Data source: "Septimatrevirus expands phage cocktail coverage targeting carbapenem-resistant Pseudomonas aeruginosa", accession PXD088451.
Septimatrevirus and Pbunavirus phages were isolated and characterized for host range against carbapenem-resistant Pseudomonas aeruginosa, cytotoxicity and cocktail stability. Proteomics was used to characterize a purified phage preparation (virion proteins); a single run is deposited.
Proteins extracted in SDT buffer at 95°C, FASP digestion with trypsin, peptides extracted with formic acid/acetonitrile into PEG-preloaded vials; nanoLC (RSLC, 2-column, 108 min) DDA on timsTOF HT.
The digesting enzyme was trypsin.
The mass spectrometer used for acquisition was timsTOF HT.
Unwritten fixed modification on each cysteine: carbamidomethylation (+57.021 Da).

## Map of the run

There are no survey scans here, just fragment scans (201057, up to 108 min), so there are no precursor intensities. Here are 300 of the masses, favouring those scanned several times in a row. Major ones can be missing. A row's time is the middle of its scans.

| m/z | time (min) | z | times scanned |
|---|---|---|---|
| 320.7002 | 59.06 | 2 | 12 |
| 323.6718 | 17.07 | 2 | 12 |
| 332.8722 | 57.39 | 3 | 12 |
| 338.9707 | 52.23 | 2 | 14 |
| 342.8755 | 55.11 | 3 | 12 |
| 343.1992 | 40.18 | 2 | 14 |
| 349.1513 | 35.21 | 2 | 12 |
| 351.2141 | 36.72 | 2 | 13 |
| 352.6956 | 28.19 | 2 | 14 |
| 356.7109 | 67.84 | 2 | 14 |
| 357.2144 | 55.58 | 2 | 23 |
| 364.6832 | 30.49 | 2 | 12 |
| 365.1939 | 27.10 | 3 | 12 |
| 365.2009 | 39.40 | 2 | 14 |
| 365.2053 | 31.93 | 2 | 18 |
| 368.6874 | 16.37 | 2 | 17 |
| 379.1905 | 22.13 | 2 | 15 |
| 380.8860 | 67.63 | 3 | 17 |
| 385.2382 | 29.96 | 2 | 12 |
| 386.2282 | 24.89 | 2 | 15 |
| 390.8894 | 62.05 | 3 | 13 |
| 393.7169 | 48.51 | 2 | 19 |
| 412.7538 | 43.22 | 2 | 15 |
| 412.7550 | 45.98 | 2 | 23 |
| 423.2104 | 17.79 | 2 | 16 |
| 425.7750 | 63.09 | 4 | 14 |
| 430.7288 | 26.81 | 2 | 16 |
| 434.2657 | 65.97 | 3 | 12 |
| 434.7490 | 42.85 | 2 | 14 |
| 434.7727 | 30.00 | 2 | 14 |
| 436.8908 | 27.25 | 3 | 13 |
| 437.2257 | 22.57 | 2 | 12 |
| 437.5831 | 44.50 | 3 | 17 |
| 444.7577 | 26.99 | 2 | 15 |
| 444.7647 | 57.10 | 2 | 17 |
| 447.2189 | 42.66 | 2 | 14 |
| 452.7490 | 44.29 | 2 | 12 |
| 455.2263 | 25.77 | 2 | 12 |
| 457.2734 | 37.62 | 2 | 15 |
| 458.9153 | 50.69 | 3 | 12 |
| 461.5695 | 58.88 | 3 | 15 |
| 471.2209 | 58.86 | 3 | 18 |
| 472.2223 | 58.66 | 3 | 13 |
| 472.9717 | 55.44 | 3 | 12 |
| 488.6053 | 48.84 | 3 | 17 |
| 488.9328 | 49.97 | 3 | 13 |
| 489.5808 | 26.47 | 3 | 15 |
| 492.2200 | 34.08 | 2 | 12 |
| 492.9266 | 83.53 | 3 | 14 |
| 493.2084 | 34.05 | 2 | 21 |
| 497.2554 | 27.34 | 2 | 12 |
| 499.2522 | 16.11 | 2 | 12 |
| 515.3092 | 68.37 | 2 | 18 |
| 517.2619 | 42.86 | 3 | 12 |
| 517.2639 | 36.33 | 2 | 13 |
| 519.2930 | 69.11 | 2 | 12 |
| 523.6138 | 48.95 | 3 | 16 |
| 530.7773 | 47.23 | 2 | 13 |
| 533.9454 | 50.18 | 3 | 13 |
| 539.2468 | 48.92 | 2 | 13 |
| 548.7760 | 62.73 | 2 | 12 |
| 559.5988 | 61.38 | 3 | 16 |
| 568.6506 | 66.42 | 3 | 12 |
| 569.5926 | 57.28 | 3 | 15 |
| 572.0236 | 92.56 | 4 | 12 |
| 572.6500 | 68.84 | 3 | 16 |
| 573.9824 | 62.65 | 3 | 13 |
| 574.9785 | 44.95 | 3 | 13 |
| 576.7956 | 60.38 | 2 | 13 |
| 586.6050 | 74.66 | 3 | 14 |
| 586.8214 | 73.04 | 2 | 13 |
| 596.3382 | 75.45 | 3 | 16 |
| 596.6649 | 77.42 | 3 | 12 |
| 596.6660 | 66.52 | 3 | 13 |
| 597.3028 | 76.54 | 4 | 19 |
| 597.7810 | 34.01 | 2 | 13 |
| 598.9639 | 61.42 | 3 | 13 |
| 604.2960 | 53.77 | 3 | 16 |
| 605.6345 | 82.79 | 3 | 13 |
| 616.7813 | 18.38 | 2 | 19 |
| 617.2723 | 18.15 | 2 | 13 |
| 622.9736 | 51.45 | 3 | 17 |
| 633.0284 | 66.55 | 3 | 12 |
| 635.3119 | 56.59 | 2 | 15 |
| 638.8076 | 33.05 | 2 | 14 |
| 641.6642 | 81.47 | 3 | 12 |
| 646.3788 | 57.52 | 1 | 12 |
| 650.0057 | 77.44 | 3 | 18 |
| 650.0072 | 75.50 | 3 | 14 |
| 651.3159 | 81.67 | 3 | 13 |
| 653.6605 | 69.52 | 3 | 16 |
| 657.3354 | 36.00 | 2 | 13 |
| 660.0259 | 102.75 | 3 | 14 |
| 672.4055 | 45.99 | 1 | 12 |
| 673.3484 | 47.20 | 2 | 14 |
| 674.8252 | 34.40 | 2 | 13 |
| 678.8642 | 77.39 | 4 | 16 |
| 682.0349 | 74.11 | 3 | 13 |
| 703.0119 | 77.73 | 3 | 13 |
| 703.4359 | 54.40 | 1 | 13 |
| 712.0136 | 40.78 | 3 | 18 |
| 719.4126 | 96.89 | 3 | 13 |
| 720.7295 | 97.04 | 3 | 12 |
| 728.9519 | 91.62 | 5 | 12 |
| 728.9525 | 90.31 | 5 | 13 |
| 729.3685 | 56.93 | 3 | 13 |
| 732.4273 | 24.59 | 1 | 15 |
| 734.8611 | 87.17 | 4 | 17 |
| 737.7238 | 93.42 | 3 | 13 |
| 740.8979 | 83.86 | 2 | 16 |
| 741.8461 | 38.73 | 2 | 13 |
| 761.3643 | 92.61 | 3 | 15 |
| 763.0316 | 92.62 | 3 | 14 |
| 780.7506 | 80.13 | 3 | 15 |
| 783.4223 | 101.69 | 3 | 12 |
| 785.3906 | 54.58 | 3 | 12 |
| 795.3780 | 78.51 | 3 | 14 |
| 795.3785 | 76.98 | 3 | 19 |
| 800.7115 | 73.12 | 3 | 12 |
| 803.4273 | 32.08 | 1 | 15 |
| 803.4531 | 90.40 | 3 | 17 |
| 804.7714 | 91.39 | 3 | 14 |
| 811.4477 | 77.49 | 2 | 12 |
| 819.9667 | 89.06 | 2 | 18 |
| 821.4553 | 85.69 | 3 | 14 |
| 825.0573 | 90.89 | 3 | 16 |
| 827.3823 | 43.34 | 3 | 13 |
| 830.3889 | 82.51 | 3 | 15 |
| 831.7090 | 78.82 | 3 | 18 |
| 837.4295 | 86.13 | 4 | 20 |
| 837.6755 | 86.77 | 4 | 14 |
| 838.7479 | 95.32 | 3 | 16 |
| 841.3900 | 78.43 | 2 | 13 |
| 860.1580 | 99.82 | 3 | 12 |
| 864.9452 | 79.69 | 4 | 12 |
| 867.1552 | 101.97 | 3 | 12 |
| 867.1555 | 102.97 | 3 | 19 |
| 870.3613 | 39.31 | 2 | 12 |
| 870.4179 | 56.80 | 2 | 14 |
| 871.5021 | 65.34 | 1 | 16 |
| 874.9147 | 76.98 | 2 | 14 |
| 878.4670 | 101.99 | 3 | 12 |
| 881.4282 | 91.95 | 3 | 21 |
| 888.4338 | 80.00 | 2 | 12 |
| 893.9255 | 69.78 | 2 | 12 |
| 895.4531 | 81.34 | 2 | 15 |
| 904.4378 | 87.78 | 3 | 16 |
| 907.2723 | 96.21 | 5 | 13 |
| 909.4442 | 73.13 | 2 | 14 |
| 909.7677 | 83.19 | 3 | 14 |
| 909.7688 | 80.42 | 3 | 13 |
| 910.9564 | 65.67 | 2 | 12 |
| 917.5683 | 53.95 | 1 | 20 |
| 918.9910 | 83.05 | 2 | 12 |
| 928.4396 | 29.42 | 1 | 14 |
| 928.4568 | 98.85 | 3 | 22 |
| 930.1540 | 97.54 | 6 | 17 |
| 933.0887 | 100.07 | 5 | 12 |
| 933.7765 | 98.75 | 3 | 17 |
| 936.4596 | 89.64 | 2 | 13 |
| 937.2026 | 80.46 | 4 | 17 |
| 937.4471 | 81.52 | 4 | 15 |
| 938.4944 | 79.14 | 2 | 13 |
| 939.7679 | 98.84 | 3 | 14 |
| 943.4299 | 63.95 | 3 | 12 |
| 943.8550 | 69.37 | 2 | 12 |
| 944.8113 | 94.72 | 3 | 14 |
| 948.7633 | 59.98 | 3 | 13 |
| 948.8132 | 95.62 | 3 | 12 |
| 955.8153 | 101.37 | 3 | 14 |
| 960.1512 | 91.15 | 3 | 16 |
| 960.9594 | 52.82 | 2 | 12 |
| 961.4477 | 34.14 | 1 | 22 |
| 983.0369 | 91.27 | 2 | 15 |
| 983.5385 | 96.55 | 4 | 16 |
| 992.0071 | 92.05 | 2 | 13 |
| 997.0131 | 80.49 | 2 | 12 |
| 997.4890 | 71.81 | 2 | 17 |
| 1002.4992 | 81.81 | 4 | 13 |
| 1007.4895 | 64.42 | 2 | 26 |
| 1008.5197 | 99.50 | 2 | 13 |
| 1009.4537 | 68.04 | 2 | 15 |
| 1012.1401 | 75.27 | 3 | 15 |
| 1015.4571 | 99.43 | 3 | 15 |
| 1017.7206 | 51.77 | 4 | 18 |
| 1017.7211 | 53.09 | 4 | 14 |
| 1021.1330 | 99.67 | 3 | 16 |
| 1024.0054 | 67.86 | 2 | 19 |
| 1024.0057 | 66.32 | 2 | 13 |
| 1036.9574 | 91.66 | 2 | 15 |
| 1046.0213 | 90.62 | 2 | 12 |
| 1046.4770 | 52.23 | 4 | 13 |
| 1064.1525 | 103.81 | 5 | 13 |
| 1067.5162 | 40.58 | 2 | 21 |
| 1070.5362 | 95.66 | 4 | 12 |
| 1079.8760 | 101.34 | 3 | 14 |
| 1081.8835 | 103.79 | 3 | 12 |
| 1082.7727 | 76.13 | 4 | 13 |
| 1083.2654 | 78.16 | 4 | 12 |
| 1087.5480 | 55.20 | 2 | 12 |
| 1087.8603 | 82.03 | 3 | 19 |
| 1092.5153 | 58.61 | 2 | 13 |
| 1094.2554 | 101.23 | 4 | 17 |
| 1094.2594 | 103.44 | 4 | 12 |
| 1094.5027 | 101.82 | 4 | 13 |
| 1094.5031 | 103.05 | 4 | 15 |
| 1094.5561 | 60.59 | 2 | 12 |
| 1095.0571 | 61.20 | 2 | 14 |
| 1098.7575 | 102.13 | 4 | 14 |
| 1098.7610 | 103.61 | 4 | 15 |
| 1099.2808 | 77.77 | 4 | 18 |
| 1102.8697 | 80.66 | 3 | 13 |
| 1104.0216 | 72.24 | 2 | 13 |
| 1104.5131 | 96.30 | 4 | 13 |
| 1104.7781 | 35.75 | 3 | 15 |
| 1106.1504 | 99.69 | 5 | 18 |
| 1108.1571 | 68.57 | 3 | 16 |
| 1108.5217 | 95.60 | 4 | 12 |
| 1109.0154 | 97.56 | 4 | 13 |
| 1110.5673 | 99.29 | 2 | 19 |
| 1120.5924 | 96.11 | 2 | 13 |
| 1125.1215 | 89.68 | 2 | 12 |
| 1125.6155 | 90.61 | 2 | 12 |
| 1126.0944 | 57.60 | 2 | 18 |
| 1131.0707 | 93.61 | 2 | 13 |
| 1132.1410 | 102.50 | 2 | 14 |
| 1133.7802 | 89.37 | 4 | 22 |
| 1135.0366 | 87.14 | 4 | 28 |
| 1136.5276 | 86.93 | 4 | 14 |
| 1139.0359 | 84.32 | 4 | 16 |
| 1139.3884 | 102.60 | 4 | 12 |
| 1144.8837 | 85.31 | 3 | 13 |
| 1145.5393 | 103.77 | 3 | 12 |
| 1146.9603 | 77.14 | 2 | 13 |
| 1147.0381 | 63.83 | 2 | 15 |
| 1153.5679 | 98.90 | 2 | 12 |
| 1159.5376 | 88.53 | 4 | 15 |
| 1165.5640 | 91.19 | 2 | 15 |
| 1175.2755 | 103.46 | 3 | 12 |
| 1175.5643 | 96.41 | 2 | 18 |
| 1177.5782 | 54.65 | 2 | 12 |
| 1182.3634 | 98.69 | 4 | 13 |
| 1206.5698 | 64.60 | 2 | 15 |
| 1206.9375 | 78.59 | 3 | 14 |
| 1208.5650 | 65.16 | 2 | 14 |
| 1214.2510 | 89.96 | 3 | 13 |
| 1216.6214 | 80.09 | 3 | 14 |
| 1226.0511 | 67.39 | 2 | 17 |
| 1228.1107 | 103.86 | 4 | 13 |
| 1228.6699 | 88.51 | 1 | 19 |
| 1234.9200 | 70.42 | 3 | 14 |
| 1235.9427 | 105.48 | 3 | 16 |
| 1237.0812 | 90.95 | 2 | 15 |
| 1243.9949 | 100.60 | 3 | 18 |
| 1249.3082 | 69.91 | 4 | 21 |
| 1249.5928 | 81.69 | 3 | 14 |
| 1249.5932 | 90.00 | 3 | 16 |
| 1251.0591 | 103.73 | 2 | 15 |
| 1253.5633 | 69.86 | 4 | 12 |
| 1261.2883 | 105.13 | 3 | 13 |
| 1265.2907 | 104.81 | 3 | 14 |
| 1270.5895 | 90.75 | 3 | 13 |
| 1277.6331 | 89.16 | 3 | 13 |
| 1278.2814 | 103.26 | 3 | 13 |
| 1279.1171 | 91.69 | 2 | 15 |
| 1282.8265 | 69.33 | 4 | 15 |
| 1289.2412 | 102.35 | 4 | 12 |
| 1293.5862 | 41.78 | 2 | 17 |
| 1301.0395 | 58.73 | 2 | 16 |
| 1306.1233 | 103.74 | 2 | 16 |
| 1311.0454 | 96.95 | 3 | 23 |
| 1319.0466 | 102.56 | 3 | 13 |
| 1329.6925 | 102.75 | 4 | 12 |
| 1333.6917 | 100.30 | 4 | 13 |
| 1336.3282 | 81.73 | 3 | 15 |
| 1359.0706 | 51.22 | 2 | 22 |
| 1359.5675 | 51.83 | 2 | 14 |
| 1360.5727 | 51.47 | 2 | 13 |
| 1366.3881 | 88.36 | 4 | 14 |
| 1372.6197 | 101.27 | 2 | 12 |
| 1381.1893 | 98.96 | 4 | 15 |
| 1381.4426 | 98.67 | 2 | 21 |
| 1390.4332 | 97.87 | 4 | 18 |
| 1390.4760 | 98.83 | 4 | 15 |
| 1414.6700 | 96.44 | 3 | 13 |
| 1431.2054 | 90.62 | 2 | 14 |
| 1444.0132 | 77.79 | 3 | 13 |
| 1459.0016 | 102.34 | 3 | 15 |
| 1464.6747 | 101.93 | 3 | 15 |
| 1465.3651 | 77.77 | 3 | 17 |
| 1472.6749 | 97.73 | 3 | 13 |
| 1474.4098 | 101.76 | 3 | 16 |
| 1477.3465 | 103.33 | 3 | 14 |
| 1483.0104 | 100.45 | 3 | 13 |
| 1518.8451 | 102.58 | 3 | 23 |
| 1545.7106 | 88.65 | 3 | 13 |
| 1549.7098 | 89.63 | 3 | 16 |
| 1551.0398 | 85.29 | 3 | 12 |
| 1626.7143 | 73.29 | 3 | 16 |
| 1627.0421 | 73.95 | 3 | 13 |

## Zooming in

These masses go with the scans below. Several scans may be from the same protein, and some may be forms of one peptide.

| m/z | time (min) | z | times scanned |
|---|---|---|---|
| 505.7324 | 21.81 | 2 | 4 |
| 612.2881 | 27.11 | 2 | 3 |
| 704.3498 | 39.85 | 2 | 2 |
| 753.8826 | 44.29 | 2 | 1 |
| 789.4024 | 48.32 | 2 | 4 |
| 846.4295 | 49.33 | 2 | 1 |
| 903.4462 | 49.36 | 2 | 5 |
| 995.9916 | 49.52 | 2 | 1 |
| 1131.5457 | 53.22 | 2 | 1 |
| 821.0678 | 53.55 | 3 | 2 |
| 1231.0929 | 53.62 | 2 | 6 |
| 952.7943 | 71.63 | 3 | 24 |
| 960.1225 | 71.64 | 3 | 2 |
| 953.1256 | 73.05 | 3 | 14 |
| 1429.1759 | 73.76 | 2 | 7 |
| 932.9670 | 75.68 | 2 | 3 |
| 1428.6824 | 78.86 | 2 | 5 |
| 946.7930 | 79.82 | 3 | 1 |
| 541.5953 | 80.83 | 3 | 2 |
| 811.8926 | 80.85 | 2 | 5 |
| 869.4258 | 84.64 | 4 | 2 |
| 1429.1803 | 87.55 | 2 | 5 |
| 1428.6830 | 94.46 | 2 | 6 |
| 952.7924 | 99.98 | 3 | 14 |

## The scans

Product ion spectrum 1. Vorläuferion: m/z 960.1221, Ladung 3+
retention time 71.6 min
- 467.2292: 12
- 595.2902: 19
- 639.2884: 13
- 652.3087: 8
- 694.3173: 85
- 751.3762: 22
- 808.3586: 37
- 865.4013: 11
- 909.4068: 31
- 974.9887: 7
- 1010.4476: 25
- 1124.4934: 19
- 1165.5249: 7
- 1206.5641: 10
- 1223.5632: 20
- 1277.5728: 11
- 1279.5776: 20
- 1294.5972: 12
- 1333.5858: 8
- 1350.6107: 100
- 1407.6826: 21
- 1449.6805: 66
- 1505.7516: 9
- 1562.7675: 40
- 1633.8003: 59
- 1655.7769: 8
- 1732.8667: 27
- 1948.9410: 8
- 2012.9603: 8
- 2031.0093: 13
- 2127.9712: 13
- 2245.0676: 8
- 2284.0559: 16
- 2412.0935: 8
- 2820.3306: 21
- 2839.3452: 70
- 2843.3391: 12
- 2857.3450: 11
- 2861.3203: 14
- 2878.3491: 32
What each peak is: none
What it could be: unidentified

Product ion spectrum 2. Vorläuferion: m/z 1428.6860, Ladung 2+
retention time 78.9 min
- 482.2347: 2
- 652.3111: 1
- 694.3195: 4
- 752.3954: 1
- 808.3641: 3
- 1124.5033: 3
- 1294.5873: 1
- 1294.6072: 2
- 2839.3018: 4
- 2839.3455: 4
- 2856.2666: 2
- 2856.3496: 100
What each peak is:
y6 694.3195
y10 1124.5033
y7 808.3641
y12 1294.6072
y4 482.2347
b6 652.3111
What it could be:
#1 FTFAQGVDANNNAVIAVNTTNPDGSYR [tentative]

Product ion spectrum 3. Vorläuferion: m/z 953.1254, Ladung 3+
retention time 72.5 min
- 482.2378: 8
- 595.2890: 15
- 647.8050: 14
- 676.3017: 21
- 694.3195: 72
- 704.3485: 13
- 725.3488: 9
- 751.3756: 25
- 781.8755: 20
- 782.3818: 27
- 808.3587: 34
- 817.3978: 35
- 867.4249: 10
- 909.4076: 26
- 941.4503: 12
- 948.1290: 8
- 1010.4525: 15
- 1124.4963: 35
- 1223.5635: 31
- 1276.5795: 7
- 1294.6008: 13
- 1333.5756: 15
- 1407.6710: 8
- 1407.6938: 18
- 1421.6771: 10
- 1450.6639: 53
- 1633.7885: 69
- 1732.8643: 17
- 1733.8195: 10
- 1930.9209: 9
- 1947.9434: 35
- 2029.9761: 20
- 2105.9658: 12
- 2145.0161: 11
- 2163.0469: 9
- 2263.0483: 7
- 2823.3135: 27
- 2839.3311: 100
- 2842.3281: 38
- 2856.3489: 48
What each peak is:
y6 694.3195
b16 1633.7885
prec 2856.3489
b19 1947.9434
y10 1124.4963
y7 808.3587
y11 1223.5635
y8 909.4076
b7 751.3756
y6-H2O 676.3017
y13 1407.6938
b17 1732.8643
b5 595.2890
b13-NH3 1333.5756
y9 1010.4525
y12²⁺ 647.8050
y12 1294.6008
y13²⁺ 704.3485
y20 2105.9658
b21-H2O 2145.0161
b19-NH3 1930.9209
b21 2163.0469
y4 482.2378
y12-H2O 1276.5795
What it could be:
#1 FTFAQGVDANNNAVIAVNTTNPDGSYR via the M+1 peak [tentative]
#2 FTFAQGVDANNN(deam)AVIAVNTTNPDGSYR [doubtful]
#3 FTFAQGVDANN(deam)NAVIAVNTTNPDGSYR [doubtful]
#4 FTFAQGVDAN(deam)NNAVIAVNTTNPDGSYR [doubtful]

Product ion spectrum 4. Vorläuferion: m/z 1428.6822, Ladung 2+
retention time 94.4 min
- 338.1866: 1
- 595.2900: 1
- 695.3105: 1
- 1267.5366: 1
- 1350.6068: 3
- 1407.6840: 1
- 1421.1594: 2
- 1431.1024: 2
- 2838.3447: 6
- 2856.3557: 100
What each peak is:
prec 2856.3557
b13 1350.6068
y13 1407.6840
y2 338.1866
b5 595.2900
What it could be:
#1 FTFAQGVDANNNAVIAVNTTNPDGSYR [tentative]

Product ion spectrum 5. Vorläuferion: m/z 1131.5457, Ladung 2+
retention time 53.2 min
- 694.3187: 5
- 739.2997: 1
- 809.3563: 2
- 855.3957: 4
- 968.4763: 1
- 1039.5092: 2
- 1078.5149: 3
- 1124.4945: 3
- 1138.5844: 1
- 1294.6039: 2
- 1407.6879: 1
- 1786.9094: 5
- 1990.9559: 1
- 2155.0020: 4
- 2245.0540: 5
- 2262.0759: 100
What each peak is:
prec 2262.0759
y6 694.3187
b9 855.3957
y10 1124.4945
y12 1294.6039
b11 1039.5092
y13 1407.6879
b8-NH3 739.2997
b12 1138.5844
y19 1990.9559
b10 968.4763
What it could be:
#1 GVDANNNAVIAVNTTNPDGSYR [fairly confident]

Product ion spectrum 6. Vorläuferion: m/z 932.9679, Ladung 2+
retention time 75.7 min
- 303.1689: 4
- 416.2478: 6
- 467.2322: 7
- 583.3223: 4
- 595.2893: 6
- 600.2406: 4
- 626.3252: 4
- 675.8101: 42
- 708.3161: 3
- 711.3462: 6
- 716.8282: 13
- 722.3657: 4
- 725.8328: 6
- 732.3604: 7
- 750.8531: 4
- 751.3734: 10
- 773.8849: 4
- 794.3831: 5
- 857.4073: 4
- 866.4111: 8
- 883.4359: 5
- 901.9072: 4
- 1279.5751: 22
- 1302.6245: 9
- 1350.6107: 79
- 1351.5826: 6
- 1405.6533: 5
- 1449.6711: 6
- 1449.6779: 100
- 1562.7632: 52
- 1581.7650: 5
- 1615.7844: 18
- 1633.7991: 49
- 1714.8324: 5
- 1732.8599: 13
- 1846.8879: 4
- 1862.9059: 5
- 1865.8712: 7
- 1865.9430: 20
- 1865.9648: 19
What each peak is:
b14 1449.6779
b13 1350.6107
b15 1562.7632
b16 1633.7991
b12 1279.5751
b16-H2O 1615.7844
b17 1732.8599
b7 751.3734
b8 866.4111
b4 467.2322
b5 595.2893
y4 416.2478
b17-H2O 1714.8324
y3 303.1689
What it could be:
#1 FTFAQGVDANNNAVIAVN [confident]

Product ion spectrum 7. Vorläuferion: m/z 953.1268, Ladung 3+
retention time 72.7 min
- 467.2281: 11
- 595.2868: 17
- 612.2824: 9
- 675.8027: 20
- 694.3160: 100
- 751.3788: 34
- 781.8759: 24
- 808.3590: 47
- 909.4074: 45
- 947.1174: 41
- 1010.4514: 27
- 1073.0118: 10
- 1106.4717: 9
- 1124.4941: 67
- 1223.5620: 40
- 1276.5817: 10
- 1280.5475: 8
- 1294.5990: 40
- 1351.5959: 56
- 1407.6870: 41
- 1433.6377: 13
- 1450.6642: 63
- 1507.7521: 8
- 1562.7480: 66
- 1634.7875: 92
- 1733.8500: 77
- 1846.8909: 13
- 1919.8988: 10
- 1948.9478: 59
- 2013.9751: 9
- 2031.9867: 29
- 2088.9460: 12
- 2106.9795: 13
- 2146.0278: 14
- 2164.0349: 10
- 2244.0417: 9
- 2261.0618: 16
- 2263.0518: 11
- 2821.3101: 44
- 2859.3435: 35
What each peak is:
y6 694.3160
b16 1634.7875
b17 1733.8500
y10 1124.4941
b14 1450.6642
b19 1948.9478
b13 1351.5959
y7 808.3590
y8 909.4074
prec-H2O³⁺ 947.1174
y13 1407.6870
y12 1294.5990
y11 1223.5620
b7 751.3788
b20-H2O 2031.9867
y9 1010.4514
b5 595.2868
b22 2261.0618
b21-H2O 2146.0278
y20 2106.9795
b14-NH3 1433.6377
y20-H2O 2088.9460
y22 2263.0518
b4 467.2281
y12-H2O 1276.5817
b21 2164.0349
b22-NH3 2244.0417
y10-H2O 1106.4717
y11²⁺ 612.2824
b12 1280.5475
What it could be:
#1 FTFAQGVDANNN(deam)AVIAVNTTNPDGSYR [doubtful]
#2 FTFAQGVDAN(deam)NNAVIAVNTTNPDGSYR [doubtful]
#3 FTFAQGVDANN(deam)NAVIAVNTTNPDGSYR [doubtful]
Localization is not certain.

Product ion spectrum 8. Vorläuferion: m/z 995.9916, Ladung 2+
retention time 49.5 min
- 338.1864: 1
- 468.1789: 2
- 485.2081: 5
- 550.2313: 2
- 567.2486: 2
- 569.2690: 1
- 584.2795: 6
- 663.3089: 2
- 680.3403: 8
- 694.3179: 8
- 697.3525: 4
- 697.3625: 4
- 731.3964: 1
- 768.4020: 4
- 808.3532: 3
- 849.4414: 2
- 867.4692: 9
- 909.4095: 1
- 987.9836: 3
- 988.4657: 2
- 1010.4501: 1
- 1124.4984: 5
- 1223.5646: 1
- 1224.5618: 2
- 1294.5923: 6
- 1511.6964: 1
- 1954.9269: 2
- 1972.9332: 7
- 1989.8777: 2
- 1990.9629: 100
Against scan 5, this peptide measures about 271.11 Da lighter. Recurring here: that scan's y6, y10 and y12. Moved by the same mass: that scan's b9 to 584.2795 (b6 here), b10 to 697.3625 (b7 here), b11 to 768.4020 (b8 here), b12 to 867.4692 (b9 here).
What each peak is:
prec 1990.9629
b9 867.4692
y6 694.3179
b7-NH3 680.3403
b6 584.2795
y12 1294.5923
y10 1124.4984
b5 485.2081
b7 697.3625
b8 768.4020
y7 808.3532
b6-NH3 567.2486
b5-NH3 468.1789
y11 13C 1224.5618
y9 1010.4501
y11 1223.5646
y2 338.1864
y8 909.4095
What it could be:
#1 ANNNAVIAVNTTNPDGSYR [confident]

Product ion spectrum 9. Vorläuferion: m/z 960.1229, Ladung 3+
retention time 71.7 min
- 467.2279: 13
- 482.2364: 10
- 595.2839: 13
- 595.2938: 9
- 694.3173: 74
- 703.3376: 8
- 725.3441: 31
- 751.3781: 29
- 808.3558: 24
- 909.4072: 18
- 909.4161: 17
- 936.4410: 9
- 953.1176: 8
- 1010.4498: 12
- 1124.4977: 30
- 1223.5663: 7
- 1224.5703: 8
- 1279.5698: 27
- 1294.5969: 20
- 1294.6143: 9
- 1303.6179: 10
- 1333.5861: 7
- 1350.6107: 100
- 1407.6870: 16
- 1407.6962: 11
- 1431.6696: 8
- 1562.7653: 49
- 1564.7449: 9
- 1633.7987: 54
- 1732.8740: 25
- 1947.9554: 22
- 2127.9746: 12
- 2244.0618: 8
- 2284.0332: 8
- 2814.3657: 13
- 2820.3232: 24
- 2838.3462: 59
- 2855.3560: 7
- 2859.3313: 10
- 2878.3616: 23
What each peak is: none
What it could be: not identified

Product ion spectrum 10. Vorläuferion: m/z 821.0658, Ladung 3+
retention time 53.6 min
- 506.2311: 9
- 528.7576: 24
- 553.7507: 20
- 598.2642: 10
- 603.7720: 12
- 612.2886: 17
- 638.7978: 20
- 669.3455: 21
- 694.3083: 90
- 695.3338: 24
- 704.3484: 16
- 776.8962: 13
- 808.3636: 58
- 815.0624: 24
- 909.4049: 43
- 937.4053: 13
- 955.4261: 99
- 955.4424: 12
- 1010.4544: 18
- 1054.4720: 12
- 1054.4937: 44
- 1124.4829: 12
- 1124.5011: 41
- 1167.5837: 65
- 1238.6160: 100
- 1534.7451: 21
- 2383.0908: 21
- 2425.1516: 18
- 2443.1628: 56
Compared with scan 5, this peptide measures about 199.10 Da heavier. The peaks in common include that scan's y10. Moved by the same mass: that scan's b9 to 1054.4937 (b11 here), b10 to 1167.5837 (b12 here), b11 to 1238.6160 (b13 here).
What each peak is:
b13 1238.6160
b10 955.4261
b12 1167.5837
y7 808.3636
b11 1054.4937
y8 909.4049
y10 1124.5011
prec-H2O³⁺ 815.0624
y10-H2O²⁺ 553.7507
y12-H2O²⁺ 638.7978
y9 1010.4544
y11²⁺ 612.2886
y13²⁺ 704.3484
y11-NH3²⁺ 603.7720
What it could be:
#1 AQGVDANNNAVIAVNTTNPDGSYR [fairly confident]

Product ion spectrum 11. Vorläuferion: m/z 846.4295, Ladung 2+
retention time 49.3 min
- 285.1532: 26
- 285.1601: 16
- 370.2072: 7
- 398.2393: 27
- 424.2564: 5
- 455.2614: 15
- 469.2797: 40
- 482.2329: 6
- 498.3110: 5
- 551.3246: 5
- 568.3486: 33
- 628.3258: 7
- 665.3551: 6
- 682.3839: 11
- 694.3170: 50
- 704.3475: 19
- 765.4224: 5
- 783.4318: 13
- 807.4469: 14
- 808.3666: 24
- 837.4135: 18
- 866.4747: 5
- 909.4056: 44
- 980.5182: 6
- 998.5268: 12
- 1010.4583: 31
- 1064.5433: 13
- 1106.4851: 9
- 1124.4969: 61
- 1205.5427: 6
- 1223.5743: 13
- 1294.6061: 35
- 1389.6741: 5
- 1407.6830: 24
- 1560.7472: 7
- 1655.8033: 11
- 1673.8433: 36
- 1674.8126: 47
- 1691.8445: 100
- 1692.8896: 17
Against scan 8, the neutral mass is about 299.12 Da lighter. The peaks in common include scan 8's y6, y7, y8, y9, y10, y11 and y12. Shifted by that mass: that scan's b6 to 285.1532 (b3 here), b7 to 398.2393 (b4 here), b8 to 469.2797 (b5 here), b9 to 568.3486 (b6 here).
What each peak is:
prec 1691.8445
y10 1124.4969
y6 694.3170
y8 909.4056
b5 469.2797
y12 1294.6061
b6 568.3486
y9 1010.4583
b4 398.2393
b3 285.1532
y7 808.3666
y13 1407.6830
y13²⁺ 704.3475
prec-H2O²⁺ 837.4135
b8 783.4318
y11 1223.5743
b10 998.5268
b7 682.3839
y10-H2O 1106.4851
y15-NH3 1560.7472
y4 482.2329
b10-H2O 980.5182
b7-NH3 665.3551
y11-H2O 1205.5427
y13-H2O 1389.6741
b6-NH3 551.3246
b9-H2O 866.4747
b8-H2O 765.4224
What it could be:
#1 NAVIAVNTTNPDGSYR [confident]

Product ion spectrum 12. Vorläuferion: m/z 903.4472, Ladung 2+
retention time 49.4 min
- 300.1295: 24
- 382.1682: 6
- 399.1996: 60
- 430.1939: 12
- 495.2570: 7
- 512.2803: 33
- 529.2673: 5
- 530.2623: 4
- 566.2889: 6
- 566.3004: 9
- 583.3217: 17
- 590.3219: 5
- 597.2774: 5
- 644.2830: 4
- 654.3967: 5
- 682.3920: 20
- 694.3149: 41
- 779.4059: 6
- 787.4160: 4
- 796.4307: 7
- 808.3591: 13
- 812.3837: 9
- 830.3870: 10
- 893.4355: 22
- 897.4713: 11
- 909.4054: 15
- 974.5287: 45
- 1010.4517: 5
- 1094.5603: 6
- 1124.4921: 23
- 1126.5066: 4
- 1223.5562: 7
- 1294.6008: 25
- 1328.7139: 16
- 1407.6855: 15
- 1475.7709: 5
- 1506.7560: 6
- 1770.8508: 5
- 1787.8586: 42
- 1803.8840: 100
Relative to scan 11, this peptide measures about 114.04 Da heavier. The peaks in common include that scan's y6, y7, y8, y9, y10, y11, y12 and y13. Shifted by that mass: scan 11's b3 to 399.1996 (b4 here), b4 to 512.2803 (b5 here), b5 to 583.3217 (b6 here), b6 to 682.3920 (b7 here), b7 to 796.4307 (b8 here).
What each peak is:
b4 399.1996
y6 694.3149
b5 512.2803
y12 1294.6008
b3 300.1295
y10 1124.4921
b7 682.3920
b6 583.3217
y8 909.4054
y13 1407.6855
y7 808.3591
b9 897.4713
b8 796.4307
y11 1223.5562
b5-NH3 495.2570
y14 1506.7560
b11-H2O 1094.5603
b4-NH3 382.1682
b6-NH3 566.2889
b8-NH3 779.4059
y9 1010.4517
a7 654.3967
What it could be:
#1 NNAVIAVNTTNPDGSYR [confident]

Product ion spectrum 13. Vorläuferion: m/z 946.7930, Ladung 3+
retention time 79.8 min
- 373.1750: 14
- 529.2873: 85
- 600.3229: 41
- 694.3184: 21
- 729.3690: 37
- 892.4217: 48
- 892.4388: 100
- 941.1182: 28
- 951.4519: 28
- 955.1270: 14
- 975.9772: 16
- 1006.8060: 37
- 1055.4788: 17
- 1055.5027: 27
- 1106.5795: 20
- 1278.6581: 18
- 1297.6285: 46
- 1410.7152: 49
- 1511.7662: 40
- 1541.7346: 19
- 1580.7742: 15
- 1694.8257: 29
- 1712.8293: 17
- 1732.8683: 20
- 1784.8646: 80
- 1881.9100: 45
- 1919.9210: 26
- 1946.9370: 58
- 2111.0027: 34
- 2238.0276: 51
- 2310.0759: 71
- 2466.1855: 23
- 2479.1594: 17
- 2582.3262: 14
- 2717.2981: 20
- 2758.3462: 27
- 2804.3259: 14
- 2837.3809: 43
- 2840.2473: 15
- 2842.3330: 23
What each peak is: none
What it could be: unassigned

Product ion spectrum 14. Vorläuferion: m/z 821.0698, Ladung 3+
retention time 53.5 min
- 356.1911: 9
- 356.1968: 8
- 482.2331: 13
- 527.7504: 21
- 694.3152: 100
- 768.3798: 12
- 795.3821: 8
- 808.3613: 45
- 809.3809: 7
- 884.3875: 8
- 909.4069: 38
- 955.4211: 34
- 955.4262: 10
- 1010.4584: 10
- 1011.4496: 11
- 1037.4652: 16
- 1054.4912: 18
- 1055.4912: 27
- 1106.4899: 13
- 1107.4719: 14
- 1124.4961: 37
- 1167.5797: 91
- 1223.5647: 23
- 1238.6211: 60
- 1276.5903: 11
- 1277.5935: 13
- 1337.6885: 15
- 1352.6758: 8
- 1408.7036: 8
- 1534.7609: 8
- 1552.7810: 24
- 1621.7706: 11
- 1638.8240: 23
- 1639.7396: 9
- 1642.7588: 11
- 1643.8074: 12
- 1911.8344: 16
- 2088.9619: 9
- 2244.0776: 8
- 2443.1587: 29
The same precursor as scan 10 and at about the same time. Recurring here: that scan's b10, b11, b12, b13, y7, y8, y9 and y10.
What each peak is:
y6 694.3152
b12 1167.5797
b13 1238.6211
y7 808.3613
y8 909.4069
y10 1124.4961
b10 955.4211
b16 1552.7810
y11 1223.5647
b11 1054.4912
b11-NH3 1037.4652
b14 1337.6885
y10-NH3 1107.4719
y10-H2O 1106.4899
y4 482.2331
y12-NH3 1277.5935
y12-H2O 1276.5903
y9 1010.4584
y20-NH3 2088.9619
b4 356.1911
y22-H2O 2244.0776
b9 884.3875
b16-H2O 1534.7609
What it could be:
#1 AQGVDANNNAVIAVNTTNPDGSYR [confident]

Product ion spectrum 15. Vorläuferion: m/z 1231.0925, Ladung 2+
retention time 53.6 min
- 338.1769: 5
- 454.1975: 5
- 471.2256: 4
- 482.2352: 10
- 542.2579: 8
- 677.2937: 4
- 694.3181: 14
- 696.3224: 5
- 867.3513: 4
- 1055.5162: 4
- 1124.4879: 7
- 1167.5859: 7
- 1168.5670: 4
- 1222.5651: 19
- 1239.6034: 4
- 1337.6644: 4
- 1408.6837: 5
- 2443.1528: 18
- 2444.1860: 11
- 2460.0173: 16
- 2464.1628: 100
Same neutral mass as scan 14, in a different charge state and at about the same time. Recurring here: scan 14's b12, b14, y4, y6 and y10.
What each peak is:
prec-NH3²⁺ 1222.5651
y6 694.3181
y4 482.2352
b6 542.2579
y10 1124.4879
b12 1167.5859
b5-NH3 454.1975
y2 338.1769
b14 1337.6644
b9-NH3 867.3513
b5 471.2256
y6-NH3 677.2937
What it could be:
#1 AQGVDANNNAVIAVNTTNPDGSYR [fairly confident]

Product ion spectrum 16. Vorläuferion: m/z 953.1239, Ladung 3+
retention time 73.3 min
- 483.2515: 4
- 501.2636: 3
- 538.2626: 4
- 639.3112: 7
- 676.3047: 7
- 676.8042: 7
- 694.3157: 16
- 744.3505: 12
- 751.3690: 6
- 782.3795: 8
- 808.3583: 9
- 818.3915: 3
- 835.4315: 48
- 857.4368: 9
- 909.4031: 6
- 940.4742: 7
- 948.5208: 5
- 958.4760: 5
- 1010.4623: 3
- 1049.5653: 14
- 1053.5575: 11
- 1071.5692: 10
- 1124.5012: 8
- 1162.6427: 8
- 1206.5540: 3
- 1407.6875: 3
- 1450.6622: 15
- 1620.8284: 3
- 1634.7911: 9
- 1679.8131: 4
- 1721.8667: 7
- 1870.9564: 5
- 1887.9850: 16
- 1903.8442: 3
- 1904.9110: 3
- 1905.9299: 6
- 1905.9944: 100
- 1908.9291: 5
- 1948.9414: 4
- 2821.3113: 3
What each peak is:
y6 694.3157
b14 1450.6622
b16 1634.7911
y7 808.3583
y10 1124.5012
y6-H2O 676.3047
b7 751.3690
y8 909.4031
b19 1948.9414
y13 1407.6875
y11-NH3 1206.5540
y9 1010.4623
What it could be:
#1 FTFAQGVDANN(deam)NAVIAVNTTNPDGSYR [doubtful]
#2 FTFAQGVDAN(deam)NNAVIAVNTTNPDGSYR [doubtful]
#3 FTFAQGVDANNN(deam)AVIAVNTTNPDGSYR [doubtful]
Localization is not certain.

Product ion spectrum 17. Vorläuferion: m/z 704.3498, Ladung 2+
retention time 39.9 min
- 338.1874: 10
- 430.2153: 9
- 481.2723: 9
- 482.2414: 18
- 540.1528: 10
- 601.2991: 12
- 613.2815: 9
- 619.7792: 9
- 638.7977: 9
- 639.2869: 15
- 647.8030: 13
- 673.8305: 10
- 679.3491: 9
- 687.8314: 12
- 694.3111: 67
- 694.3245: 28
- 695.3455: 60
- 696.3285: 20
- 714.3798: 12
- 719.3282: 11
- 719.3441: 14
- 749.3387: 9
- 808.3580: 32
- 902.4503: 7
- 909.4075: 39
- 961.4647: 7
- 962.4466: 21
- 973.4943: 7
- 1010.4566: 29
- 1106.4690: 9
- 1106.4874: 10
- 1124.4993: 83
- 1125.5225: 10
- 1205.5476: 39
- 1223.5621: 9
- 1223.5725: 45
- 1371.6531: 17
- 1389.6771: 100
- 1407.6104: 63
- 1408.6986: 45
Compared with scan 11, this peptide measures about 284.16 Da lighter. Shared peaks include that scan's y4, y6, y7, y8, y9, y10 and y11. Moved by the same mass: scan 11's b10 to 714.3798 (b7 here).
What each peak is:
y10 1124.4993
y6 694.3111
prec-H2O²⁺ 695.3455
y8 909.4075
y11-H2O 1205.5476
y7 808.3580
y9 1010.4566
y4 482.2414
y12-NH3²⁺ 639.2869
y12²⁺ 647.8030
b7 714.3798
y10-H2O 1106.4874
y2 338.1874
b5-H2O 481.2723
y11 1223.5621
y12-H2O²⁺ 638.7977
What it could be:
#1 IAVNTTNPDGSYR [confident]

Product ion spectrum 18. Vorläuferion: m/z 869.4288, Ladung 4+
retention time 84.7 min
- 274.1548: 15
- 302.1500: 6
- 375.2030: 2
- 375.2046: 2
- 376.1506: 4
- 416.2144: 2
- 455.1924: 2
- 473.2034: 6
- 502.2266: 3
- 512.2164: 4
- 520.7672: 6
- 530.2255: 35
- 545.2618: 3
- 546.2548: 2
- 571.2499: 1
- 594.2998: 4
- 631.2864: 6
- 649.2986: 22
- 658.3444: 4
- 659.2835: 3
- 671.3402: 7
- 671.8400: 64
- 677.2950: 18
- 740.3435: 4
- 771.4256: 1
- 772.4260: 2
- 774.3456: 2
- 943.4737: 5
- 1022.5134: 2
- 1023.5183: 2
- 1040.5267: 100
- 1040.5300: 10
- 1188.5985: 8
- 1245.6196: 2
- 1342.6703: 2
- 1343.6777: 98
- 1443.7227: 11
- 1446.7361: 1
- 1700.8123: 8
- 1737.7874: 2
What each peak is: none
What it could be: unassigned

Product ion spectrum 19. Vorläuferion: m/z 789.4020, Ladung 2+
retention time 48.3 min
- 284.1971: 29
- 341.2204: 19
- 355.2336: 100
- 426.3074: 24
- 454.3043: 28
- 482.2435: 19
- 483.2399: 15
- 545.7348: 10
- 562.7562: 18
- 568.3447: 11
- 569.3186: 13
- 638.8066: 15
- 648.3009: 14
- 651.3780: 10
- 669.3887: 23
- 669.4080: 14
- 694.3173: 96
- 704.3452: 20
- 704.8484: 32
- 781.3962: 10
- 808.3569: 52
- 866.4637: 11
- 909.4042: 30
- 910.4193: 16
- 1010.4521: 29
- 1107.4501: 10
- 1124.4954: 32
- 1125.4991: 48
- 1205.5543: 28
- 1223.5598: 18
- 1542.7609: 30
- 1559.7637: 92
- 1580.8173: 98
Relative to scan 11, this peptide measures about 114.05 Da lighter. Recurring here: that scan's y6, y7, y8, y9, y10, y11 and y13²⁺. Moved by the same mass: scan 11's b5 to 355.2336 (b4 here), b6 to 454.3043 (b5 here), b8 to 669.3887 (b7 here).
What each peak is:
b4 355.2336
y6 694.3173
y7 808.3569
y10 1124.4954
y13²⁺ 13C 704.8484
y8 909.4042
b3 284.1971
y9 1010.4521
b5 454.3043
y11-H2O 1205.5543
a5 426.3074
b7 669.3887
y13²⁺ 704.3452
y10²⁺ 562.7562
y11 1223.5598
b9-H2O 866.4637
b6 568.3447
b7-H2O 651.3780
What it could be:
#1 AVIAVNTTNPDGSYR [confident]

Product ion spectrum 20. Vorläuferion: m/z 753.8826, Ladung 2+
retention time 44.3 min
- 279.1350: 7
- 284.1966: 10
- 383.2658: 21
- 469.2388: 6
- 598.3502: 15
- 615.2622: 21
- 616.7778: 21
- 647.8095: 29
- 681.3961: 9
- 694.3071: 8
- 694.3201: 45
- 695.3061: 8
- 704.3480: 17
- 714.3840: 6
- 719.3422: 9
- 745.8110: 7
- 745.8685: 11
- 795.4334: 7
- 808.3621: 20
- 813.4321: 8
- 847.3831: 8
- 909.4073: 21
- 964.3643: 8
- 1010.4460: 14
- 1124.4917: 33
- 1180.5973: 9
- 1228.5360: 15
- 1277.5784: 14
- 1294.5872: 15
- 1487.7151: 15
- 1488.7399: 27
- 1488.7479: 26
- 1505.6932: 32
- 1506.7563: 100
Relative to scan 19, the neutral mass is about 71.04 Da lighter. The peaks in common include that scan's y6, y7, y8, y9, y10 and y13²⁺. Moved by the same mass: that scan's b4 to 284.1966 (b3 here), b5 to 383.2658 (b4 here), b7 to 598.3502 (b6 here).
What each peak is:
prec 1506.7563
y6 694.3201
y10 1124.4917
y12²⁺ 647.8095
b4 383.2658
y8 909.4073
y7 808.3621
y13²⁺ 704.3480
b6 598.3502
y12 1294.5872
y12-NH3 1277.5784
y9 1010.4460
b3 284.1966
b7-H2O 681.3961
b8 813.4321
b8-H2O 795.4334
What it could be:
#1 VIAVNTTNPDGSYR [confident]

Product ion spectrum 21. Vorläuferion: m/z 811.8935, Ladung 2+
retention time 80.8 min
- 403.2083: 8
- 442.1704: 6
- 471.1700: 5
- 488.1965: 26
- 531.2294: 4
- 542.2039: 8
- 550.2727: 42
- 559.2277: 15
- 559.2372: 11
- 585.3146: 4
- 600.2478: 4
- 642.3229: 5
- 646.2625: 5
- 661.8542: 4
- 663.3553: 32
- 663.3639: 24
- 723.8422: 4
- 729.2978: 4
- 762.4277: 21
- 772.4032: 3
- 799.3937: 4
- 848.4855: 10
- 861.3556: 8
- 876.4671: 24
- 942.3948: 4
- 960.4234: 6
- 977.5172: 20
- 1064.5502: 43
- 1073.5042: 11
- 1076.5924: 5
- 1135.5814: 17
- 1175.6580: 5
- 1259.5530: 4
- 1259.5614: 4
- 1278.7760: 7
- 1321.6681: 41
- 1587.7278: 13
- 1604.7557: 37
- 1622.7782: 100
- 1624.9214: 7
What each peak is:
prec 1622.7782
y9 1064.5502
y4 550.2727
y11 1321.6681
y5 663.3553
b3 488.1965
y7 876.4671
y6 762.4277
y8 977.5172
y10 1135.5814
b4 559.2277
b9 1073.5042
y3 403.2083
b7 861.3556
b8 960.4234
b5 646.2625
b6-H2O 729.2978
What it could be:
#1 WDWASTNVIFNNR [confident]

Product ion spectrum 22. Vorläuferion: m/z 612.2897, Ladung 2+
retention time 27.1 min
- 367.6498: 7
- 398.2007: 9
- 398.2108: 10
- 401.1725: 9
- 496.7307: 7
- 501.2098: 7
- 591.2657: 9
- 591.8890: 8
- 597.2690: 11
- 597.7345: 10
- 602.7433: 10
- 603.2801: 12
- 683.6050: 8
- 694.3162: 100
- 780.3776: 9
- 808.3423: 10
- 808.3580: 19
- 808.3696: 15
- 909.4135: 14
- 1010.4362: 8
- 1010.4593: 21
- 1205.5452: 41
Against scan 17, the neutral mass is about 184.12 Da lighter. Recurring here: scan 17's y6, y7, y8 and y9.
What each peak is:
y6 694.3162
y9 1010.4593
y7 808.3580
y8 909.4135
prec-H2O²⁺ 603.2801
y5 597.2690
b4-H2O 398.2007
y9-H2O²⁺ 496.7307
What it could be:
#1 VNTTNPDGSYR [confident]

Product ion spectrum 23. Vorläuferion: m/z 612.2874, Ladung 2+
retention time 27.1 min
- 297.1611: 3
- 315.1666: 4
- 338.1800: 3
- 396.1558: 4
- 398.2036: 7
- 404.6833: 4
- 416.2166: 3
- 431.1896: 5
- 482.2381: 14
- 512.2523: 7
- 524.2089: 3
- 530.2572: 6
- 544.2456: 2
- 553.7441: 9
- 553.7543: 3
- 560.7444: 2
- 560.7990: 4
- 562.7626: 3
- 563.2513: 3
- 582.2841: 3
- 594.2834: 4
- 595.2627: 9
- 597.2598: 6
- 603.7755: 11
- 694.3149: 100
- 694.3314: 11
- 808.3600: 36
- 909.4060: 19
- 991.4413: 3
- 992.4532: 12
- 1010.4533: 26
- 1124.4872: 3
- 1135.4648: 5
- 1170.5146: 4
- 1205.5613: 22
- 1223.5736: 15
Same precursor as scan 22 and at about the same time. Shared peaks include scan 22's y5, y6, y7, y8 and y9.
What each peak is:
y6 694.3149
y7 808.3600
y9 1010.4533
y8 909.4060
prec 1223.5736
y4 482.2381
y9-H2O 992.4532
prec-NH3²⁺ 603.7755
y10-H2O²⁺ 553.7441
b4-H2O 398.2036
b5-H2O 512.2523
b5 530.2572
y5 597.2598
internal-NTTN 431.1896
b3 315.1666
y7²⁺ 404.6833
y10 1124.4872
b4 416.2166
y2 338.1800
What it could be:
#1 VNTTNPDGSYR [confident]

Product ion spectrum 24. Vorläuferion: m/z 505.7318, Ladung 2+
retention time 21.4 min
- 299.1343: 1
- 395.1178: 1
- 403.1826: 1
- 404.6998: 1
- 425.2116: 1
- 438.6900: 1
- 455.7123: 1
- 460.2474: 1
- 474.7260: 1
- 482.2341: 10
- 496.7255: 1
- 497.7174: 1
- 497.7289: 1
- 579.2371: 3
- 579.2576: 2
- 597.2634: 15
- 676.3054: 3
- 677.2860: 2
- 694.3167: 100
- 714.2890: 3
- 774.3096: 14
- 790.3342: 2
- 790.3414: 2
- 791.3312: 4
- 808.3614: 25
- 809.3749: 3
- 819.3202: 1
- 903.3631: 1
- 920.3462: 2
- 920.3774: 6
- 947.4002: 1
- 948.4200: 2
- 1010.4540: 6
Relative to scan 23, this peptide measures about 213.11 Da lighter. Recurring here: scan 23's y4, y5, y6 and y7.
What each peak is:
y6 694.3167
y7 808.3614
y5 597.2634
y4 482.2341
prec 1010.4540
y7-NH3 791.3312
y6-H2O 676.3054
y7-H2O 790.3414
y5-H2O 579.2576
y6-NH3 677.2860
y3 425.2116
y5²⁺ 299.1343
prec-H2O²⁺ 496.7255
b8-NH3 819.3202
What it could be:
#1 TTNPDGSYR [confident]

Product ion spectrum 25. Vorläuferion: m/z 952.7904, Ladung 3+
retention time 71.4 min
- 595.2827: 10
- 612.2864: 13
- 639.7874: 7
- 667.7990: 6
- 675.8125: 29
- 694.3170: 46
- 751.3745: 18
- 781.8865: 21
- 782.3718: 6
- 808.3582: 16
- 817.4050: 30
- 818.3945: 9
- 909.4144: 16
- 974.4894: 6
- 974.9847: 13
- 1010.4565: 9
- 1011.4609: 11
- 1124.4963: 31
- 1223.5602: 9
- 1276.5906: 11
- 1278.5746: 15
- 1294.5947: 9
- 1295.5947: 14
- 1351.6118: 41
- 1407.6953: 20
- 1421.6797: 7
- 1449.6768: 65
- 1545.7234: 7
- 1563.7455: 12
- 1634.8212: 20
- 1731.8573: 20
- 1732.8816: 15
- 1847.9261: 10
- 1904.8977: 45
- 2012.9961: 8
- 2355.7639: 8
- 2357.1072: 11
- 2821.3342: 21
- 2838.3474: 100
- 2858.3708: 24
Relative to scan 14, the neutral mass is about 395.16 Da heavier. The peaks in common include scan 14's y6, y7, y8, y9, y10 and y11. Moved by the same mass: that scan's b11 to 1449.6768 (b14 here), b14 to 1732.8816 (b17 here).
What each peak is:
b14 1449.6768
y6 694.3170
y10 1124.4963
y13 1407.6953
b7 751.3745
y8 909.4144
y7 808.3582
b17 1732.8816
y25-H2O²⁺ 1295.5947
y11²⁺ 612.2864
y9 13C 1011.4609
y12-H2O 1276.5906
b23-H2O 2357.1072
b5 595.2827
y11 1223.5602
y12 1294.5947
y9 1010.4565
a14 1421.6797
b15-NH3 1545.7234
What it could be:
#1 FTFAQGVDANNNAVIAVNTTNPDGSYR [fairly confident]

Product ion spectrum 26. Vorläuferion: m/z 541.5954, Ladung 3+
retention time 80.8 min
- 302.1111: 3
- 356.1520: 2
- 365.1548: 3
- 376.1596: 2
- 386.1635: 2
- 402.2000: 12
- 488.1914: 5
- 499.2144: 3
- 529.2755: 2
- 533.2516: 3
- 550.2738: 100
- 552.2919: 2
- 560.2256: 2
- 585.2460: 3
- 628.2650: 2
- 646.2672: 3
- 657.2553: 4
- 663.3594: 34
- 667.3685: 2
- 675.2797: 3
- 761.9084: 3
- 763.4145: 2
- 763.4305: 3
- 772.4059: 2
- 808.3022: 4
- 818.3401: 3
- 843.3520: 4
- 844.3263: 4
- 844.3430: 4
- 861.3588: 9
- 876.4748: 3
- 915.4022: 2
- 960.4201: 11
Same neutral mass as scan 21, at another charge and at about the same time. Shared peaks include scan 21's b3, b5, b7, b8, y4, y5 and y7.
What each peak is:
y4 550.2738
y5 663.3594
internal-STNV 402.2000
b8 960.4201
b7 861.3588
b3 488.1914
b7-H2O 843.3520
b7-NH3 844.3263
y7 876.4748
b5 646.2672
b2 302.1111
y4-NH3 533.2516
internal-FNN 376.1596
What it could be:
#1 WDWASTNVIFNNR [confident]

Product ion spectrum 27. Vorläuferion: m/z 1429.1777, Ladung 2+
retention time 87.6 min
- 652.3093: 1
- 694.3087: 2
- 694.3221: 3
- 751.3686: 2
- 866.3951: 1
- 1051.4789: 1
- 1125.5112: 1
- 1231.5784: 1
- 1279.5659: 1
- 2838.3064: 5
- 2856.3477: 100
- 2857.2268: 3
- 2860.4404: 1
What each peak is:
y6 694.3221
b7 751.3686
b8 866.3951
b12 1279.5659
b6 652.3093
b10 1051.4789
y24²⁺ 1231.5784
What it could be:
#1 FTFAQGVDANNNAVIAVN(deam)TTNPDGSYR [doubtful]
#2 FTFAQGVDANNNAVIAVNTTN(deam)PDGSYR [doubtful]
Localization is not certain.

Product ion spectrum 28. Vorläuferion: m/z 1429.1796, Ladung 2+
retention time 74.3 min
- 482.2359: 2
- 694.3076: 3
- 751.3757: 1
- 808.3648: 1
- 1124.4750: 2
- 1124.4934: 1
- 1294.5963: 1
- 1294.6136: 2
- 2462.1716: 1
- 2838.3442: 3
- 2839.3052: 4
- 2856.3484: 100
What each peak is:
y6 694.3076
y4 482.2359
y10 1124.4934
b7 751.3757
y12 1294.5963
y7 808.3648
y24 2462.1716
What it could be:
#1 FTFAQGVDANN(deam)NAVIAVNTTNPDGSYR [doubtful]
#2 FTFAQGVDANNN(deam)AVIAVNTTNPDGSYR [doubtful]
#3 FTFAQGVDAN(deam)NNAVIAVNTTNPDGSYR [doubtful]
Localization is not certain.

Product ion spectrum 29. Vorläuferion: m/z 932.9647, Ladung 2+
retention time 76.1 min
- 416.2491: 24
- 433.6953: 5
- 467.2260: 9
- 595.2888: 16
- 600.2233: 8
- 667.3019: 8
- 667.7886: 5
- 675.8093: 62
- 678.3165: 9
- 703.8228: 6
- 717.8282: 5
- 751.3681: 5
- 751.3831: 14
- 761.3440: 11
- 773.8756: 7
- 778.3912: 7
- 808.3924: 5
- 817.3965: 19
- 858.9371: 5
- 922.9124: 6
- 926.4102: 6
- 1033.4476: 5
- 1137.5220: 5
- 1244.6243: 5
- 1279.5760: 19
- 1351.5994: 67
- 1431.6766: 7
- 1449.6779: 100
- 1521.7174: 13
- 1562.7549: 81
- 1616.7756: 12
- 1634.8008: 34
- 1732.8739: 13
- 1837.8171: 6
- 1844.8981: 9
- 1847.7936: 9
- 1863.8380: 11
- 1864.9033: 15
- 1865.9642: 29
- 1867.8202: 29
Same precursor as scan 6 and at about the same time. The peaks in common include that scan's b4, b5, b7, b12, b14, b15, b17 and y4.
What each peak is:
b14 1449.6779
b15 1562.7549
y4 416.2491
b12 1279.5760
b5 595.2888
b7 751.3831
b17 1732.8739
y16 1616.7756
b4 467.2260
b14-H2O 1431.6766
What it could be:
#1 FTFAQGVDANNNAVIAVN [fairly confident]

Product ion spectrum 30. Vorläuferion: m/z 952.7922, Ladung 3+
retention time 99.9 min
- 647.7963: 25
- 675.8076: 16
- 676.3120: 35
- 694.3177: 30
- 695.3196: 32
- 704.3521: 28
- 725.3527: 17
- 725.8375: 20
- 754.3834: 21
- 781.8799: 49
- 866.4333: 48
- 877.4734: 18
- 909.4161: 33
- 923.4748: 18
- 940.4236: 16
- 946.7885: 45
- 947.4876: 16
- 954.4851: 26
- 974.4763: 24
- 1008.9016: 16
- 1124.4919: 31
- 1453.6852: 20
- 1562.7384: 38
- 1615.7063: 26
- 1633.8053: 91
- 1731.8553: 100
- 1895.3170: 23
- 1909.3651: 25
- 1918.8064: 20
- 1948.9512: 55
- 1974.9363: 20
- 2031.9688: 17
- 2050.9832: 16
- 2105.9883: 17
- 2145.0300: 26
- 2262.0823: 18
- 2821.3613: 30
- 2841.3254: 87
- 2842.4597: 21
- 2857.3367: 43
The same precursor as scan 25, but 29 min later. The peaks in common include that scan's y6, y8 and y10.
What each peak is:
b16 1633.8053
prec-H2O³⁺ 946.7885
b15 1562.7384
y6-H2O 676.3120
y8 909.4161
y10 1124.4919
y6 694.3177
y13²⁺ 704.3521
b21-H2O 2145.0300
y12²⁺ 647.7963
y22 2262.0823
b20-NH3 2031.9688
y20 2105.9883
What it could be:
#1 FTFAQGVDANNNAVIAVNTTNPDGSYR [fairly confident]

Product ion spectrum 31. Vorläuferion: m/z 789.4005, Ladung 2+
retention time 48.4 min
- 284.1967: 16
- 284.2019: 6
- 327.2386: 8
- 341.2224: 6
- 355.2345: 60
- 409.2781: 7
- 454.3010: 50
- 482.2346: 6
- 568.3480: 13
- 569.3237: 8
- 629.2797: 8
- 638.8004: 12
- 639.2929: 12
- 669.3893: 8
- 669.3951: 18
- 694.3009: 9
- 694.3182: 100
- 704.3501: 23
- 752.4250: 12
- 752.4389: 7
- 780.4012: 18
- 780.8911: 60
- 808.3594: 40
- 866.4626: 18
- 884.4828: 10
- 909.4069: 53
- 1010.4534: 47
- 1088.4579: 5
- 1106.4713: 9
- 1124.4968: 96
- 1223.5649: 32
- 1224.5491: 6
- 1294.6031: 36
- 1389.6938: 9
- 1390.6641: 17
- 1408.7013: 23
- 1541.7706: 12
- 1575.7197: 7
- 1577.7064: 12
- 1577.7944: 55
The same precursor as scan 19 and at about the same time. Shared peaks include scan 19's b7, y6, y7, y8, y9, y10, y11 and y13²⁺.
What each peak is:
y6 694.3182
y10 1124.4968
prec-NH3²⁺ 780.8911
b4 355.2345
prec 1577.7944
y8 909.4069
b5 454.3010
y9 1010.4534
y7 808.3594
y12 1294.6031
y11 1223.5649
y13²⁺ 704.3501
prec-H2O²⁺ 780.4012
b7 669.3951
y13-NH3 1390.6641
b3 284.1967
b6 568.3480
b8-H2O 752.4250
y12-H2O²⁺ 638.8004
y12-NH3²⁺ 639.2929
b9 884.4828
a4 327.2386
y4 482.2346
What it could be:
#1 AVIAVNTTNPDGSYR [confident]

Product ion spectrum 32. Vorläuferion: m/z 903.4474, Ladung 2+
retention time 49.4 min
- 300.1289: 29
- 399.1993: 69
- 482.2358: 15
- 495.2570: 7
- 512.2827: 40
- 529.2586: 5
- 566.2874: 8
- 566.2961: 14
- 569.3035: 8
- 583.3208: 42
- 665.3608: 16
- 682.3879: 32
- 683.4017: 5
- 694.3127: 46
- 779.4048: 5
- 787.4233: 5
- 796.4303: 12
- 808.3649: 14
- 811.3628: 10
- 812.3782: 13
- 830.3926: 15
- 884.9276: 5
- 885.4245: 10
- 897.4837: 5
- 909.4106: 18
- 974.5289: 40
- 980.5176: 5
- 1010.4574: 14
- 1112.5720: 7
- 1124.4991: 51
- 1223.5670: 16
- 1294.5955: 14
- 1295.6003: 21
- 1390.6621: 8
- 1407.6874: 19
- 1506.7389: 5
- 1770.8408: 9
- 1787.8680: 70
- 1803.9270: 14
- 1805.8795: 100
The same precursor as scan 12 and at about the same time. Recurring here: that scan's y7, y8, y9, y10, y11, y12, y13 and y14.
What each peak is:
prec 1805.8795
b4 399.1993
y10 1124.4991
y6 694.3127
b6 583.3208
b5 512.2827
b7 682.3879
b3 300.1289
y12 13C 1295.6003
y13 1407.6874
y8 909.4106
y11 1223.5670
b7-NH3 665.3608
y4 482.2358
y7 808.3649
y12 1294.5955
y9 1010.4574
b6-NH3 566.2961
b8 796.4303
y13-NH3 1390.6621
b11 1112.5720
b5-NH3 495.2570
b8-NH3 779.4048
b10-H2O 980.5176
y14 1506.7389
b9 897.4837
What it could be:
#1 NNAVIAVNTTNPDGSYR [confident]

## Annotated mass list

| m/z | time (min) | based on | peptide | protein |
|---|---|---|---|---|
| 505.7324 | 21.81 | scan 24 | TTNPDGSYR | Tail fiber protein (A0AB39AI84) |
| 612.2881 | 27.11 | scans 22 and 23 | VNTTNPDGSYR | Tail fiber protein (A0AB39AI84) |
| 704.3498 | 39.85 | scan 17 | IAVNTTNPDGSYR | Tail fiber protein (A0AB39AI84) |
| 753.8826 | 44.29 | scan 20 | VIAVNTTNPDGSYR | Tail fiber protein (A0AB39AI84) |
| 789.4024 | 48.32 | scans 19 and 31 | AVIAVNTTNPDGSYR | Tail fiber protein (A0AB39AI84) |
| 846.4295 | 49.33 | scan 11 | NAVIAVNTTNPDGSYR | Tail fiber protein (A0AB39AI84) |
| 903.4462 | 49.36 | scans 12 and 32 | NNAVIAVNTTNPDGSYR | Tail fiber protein (A0AB39AI84) |
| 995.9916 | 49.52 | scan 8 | ANNNAVIAVNTTNPDGSYR | Tail fiber protein (A0AB39AI84) |
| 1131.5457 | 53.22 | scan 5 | GVDANNNAVIAVNTTNPDGSYR | Tail fiber protein (A0AB39AI84) |
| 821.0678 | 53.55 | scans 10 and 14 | AQGVDANNNAVIAVNTTNPDGSYR | Tail fiber protein (A0AB39AI84) |
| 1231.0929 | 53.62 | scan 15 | AQGVDANNNAVIAVNTTNPDGSYR | Tail fiber protein (A0AB39AI84) |
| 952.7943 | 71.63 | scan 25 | FTFAQGVDANNNAVIAVNTTNPDGSYR | Tail fiber protein (A0AB39AI84) |
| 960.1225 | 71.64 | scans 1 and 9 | unassigned | - |
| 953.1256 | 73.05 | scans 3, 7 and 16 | FTFAQGVDANNNAVIAVNTTNPDGSYR via the M+1 peak (modification uncertain) | Tail fiber protein (A0AB39AI84) |
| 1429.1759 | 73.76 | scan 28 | FTFAQGVDANN(deam)NAVIAVNTTNPDGSYR (only a guess) | Tail fiber protein (A0AB39AI84), if the peptide is right |
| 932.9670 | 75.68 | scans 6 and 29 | FTFAQGVDANNNAVIAVN | Tail fiber protein (A0AB39AI84) |
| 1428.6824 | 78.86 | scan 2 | FTFAQGVDANNNAVIAVNTTNPDGSYR (uncertain) | Tail fiber protein (A0AB39AI84), if the peptide is right |
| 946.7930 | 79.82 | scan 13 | unassigned | - |
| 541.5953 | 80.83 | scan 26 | WDWASTNVIFNNR | Tail fiber protein (A0AB39AI84) |
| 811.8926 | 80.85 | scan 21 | WDWASTNVIFNNR | Tail fiber protein (A0AB39AI84) |
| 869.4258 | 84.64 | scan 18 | unassigned | - |
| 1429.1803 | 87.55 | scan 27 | FTFAQGVDANNNAVIAVN(deam)TTNPDGSYR (only a guess) | Tail fiber protein (A0AB39AI84), if the peptide is right |
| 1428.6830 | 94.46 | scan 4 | FTFAQGVDANNNAVIAVNTTNPDGSYR (uncertain) | Tail fiber protein (A0AB39AI84), if the peptide is right |
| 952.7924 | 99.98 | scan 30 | FTFAQGVDANNNAVIAVNTTNPDGSYR | Tail fiber protein (A0AB39AI84) |

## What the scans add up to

- Scans 3, 5, 6, 7, 8, 10, 11, 12, 14, 15, 16, 17, 19, 20, 21, 22, 23, 24, 25, 26, 29, 30, 31 and 32: 13 peptides of Tail fiber protein (A0AB39AI84, Pseudomonas phage Baskent_P2_ICU). These scans cover residues 480-506 and 512-524 of its 964 residues. Scans 2, 4, 27 and 28 may belong here too.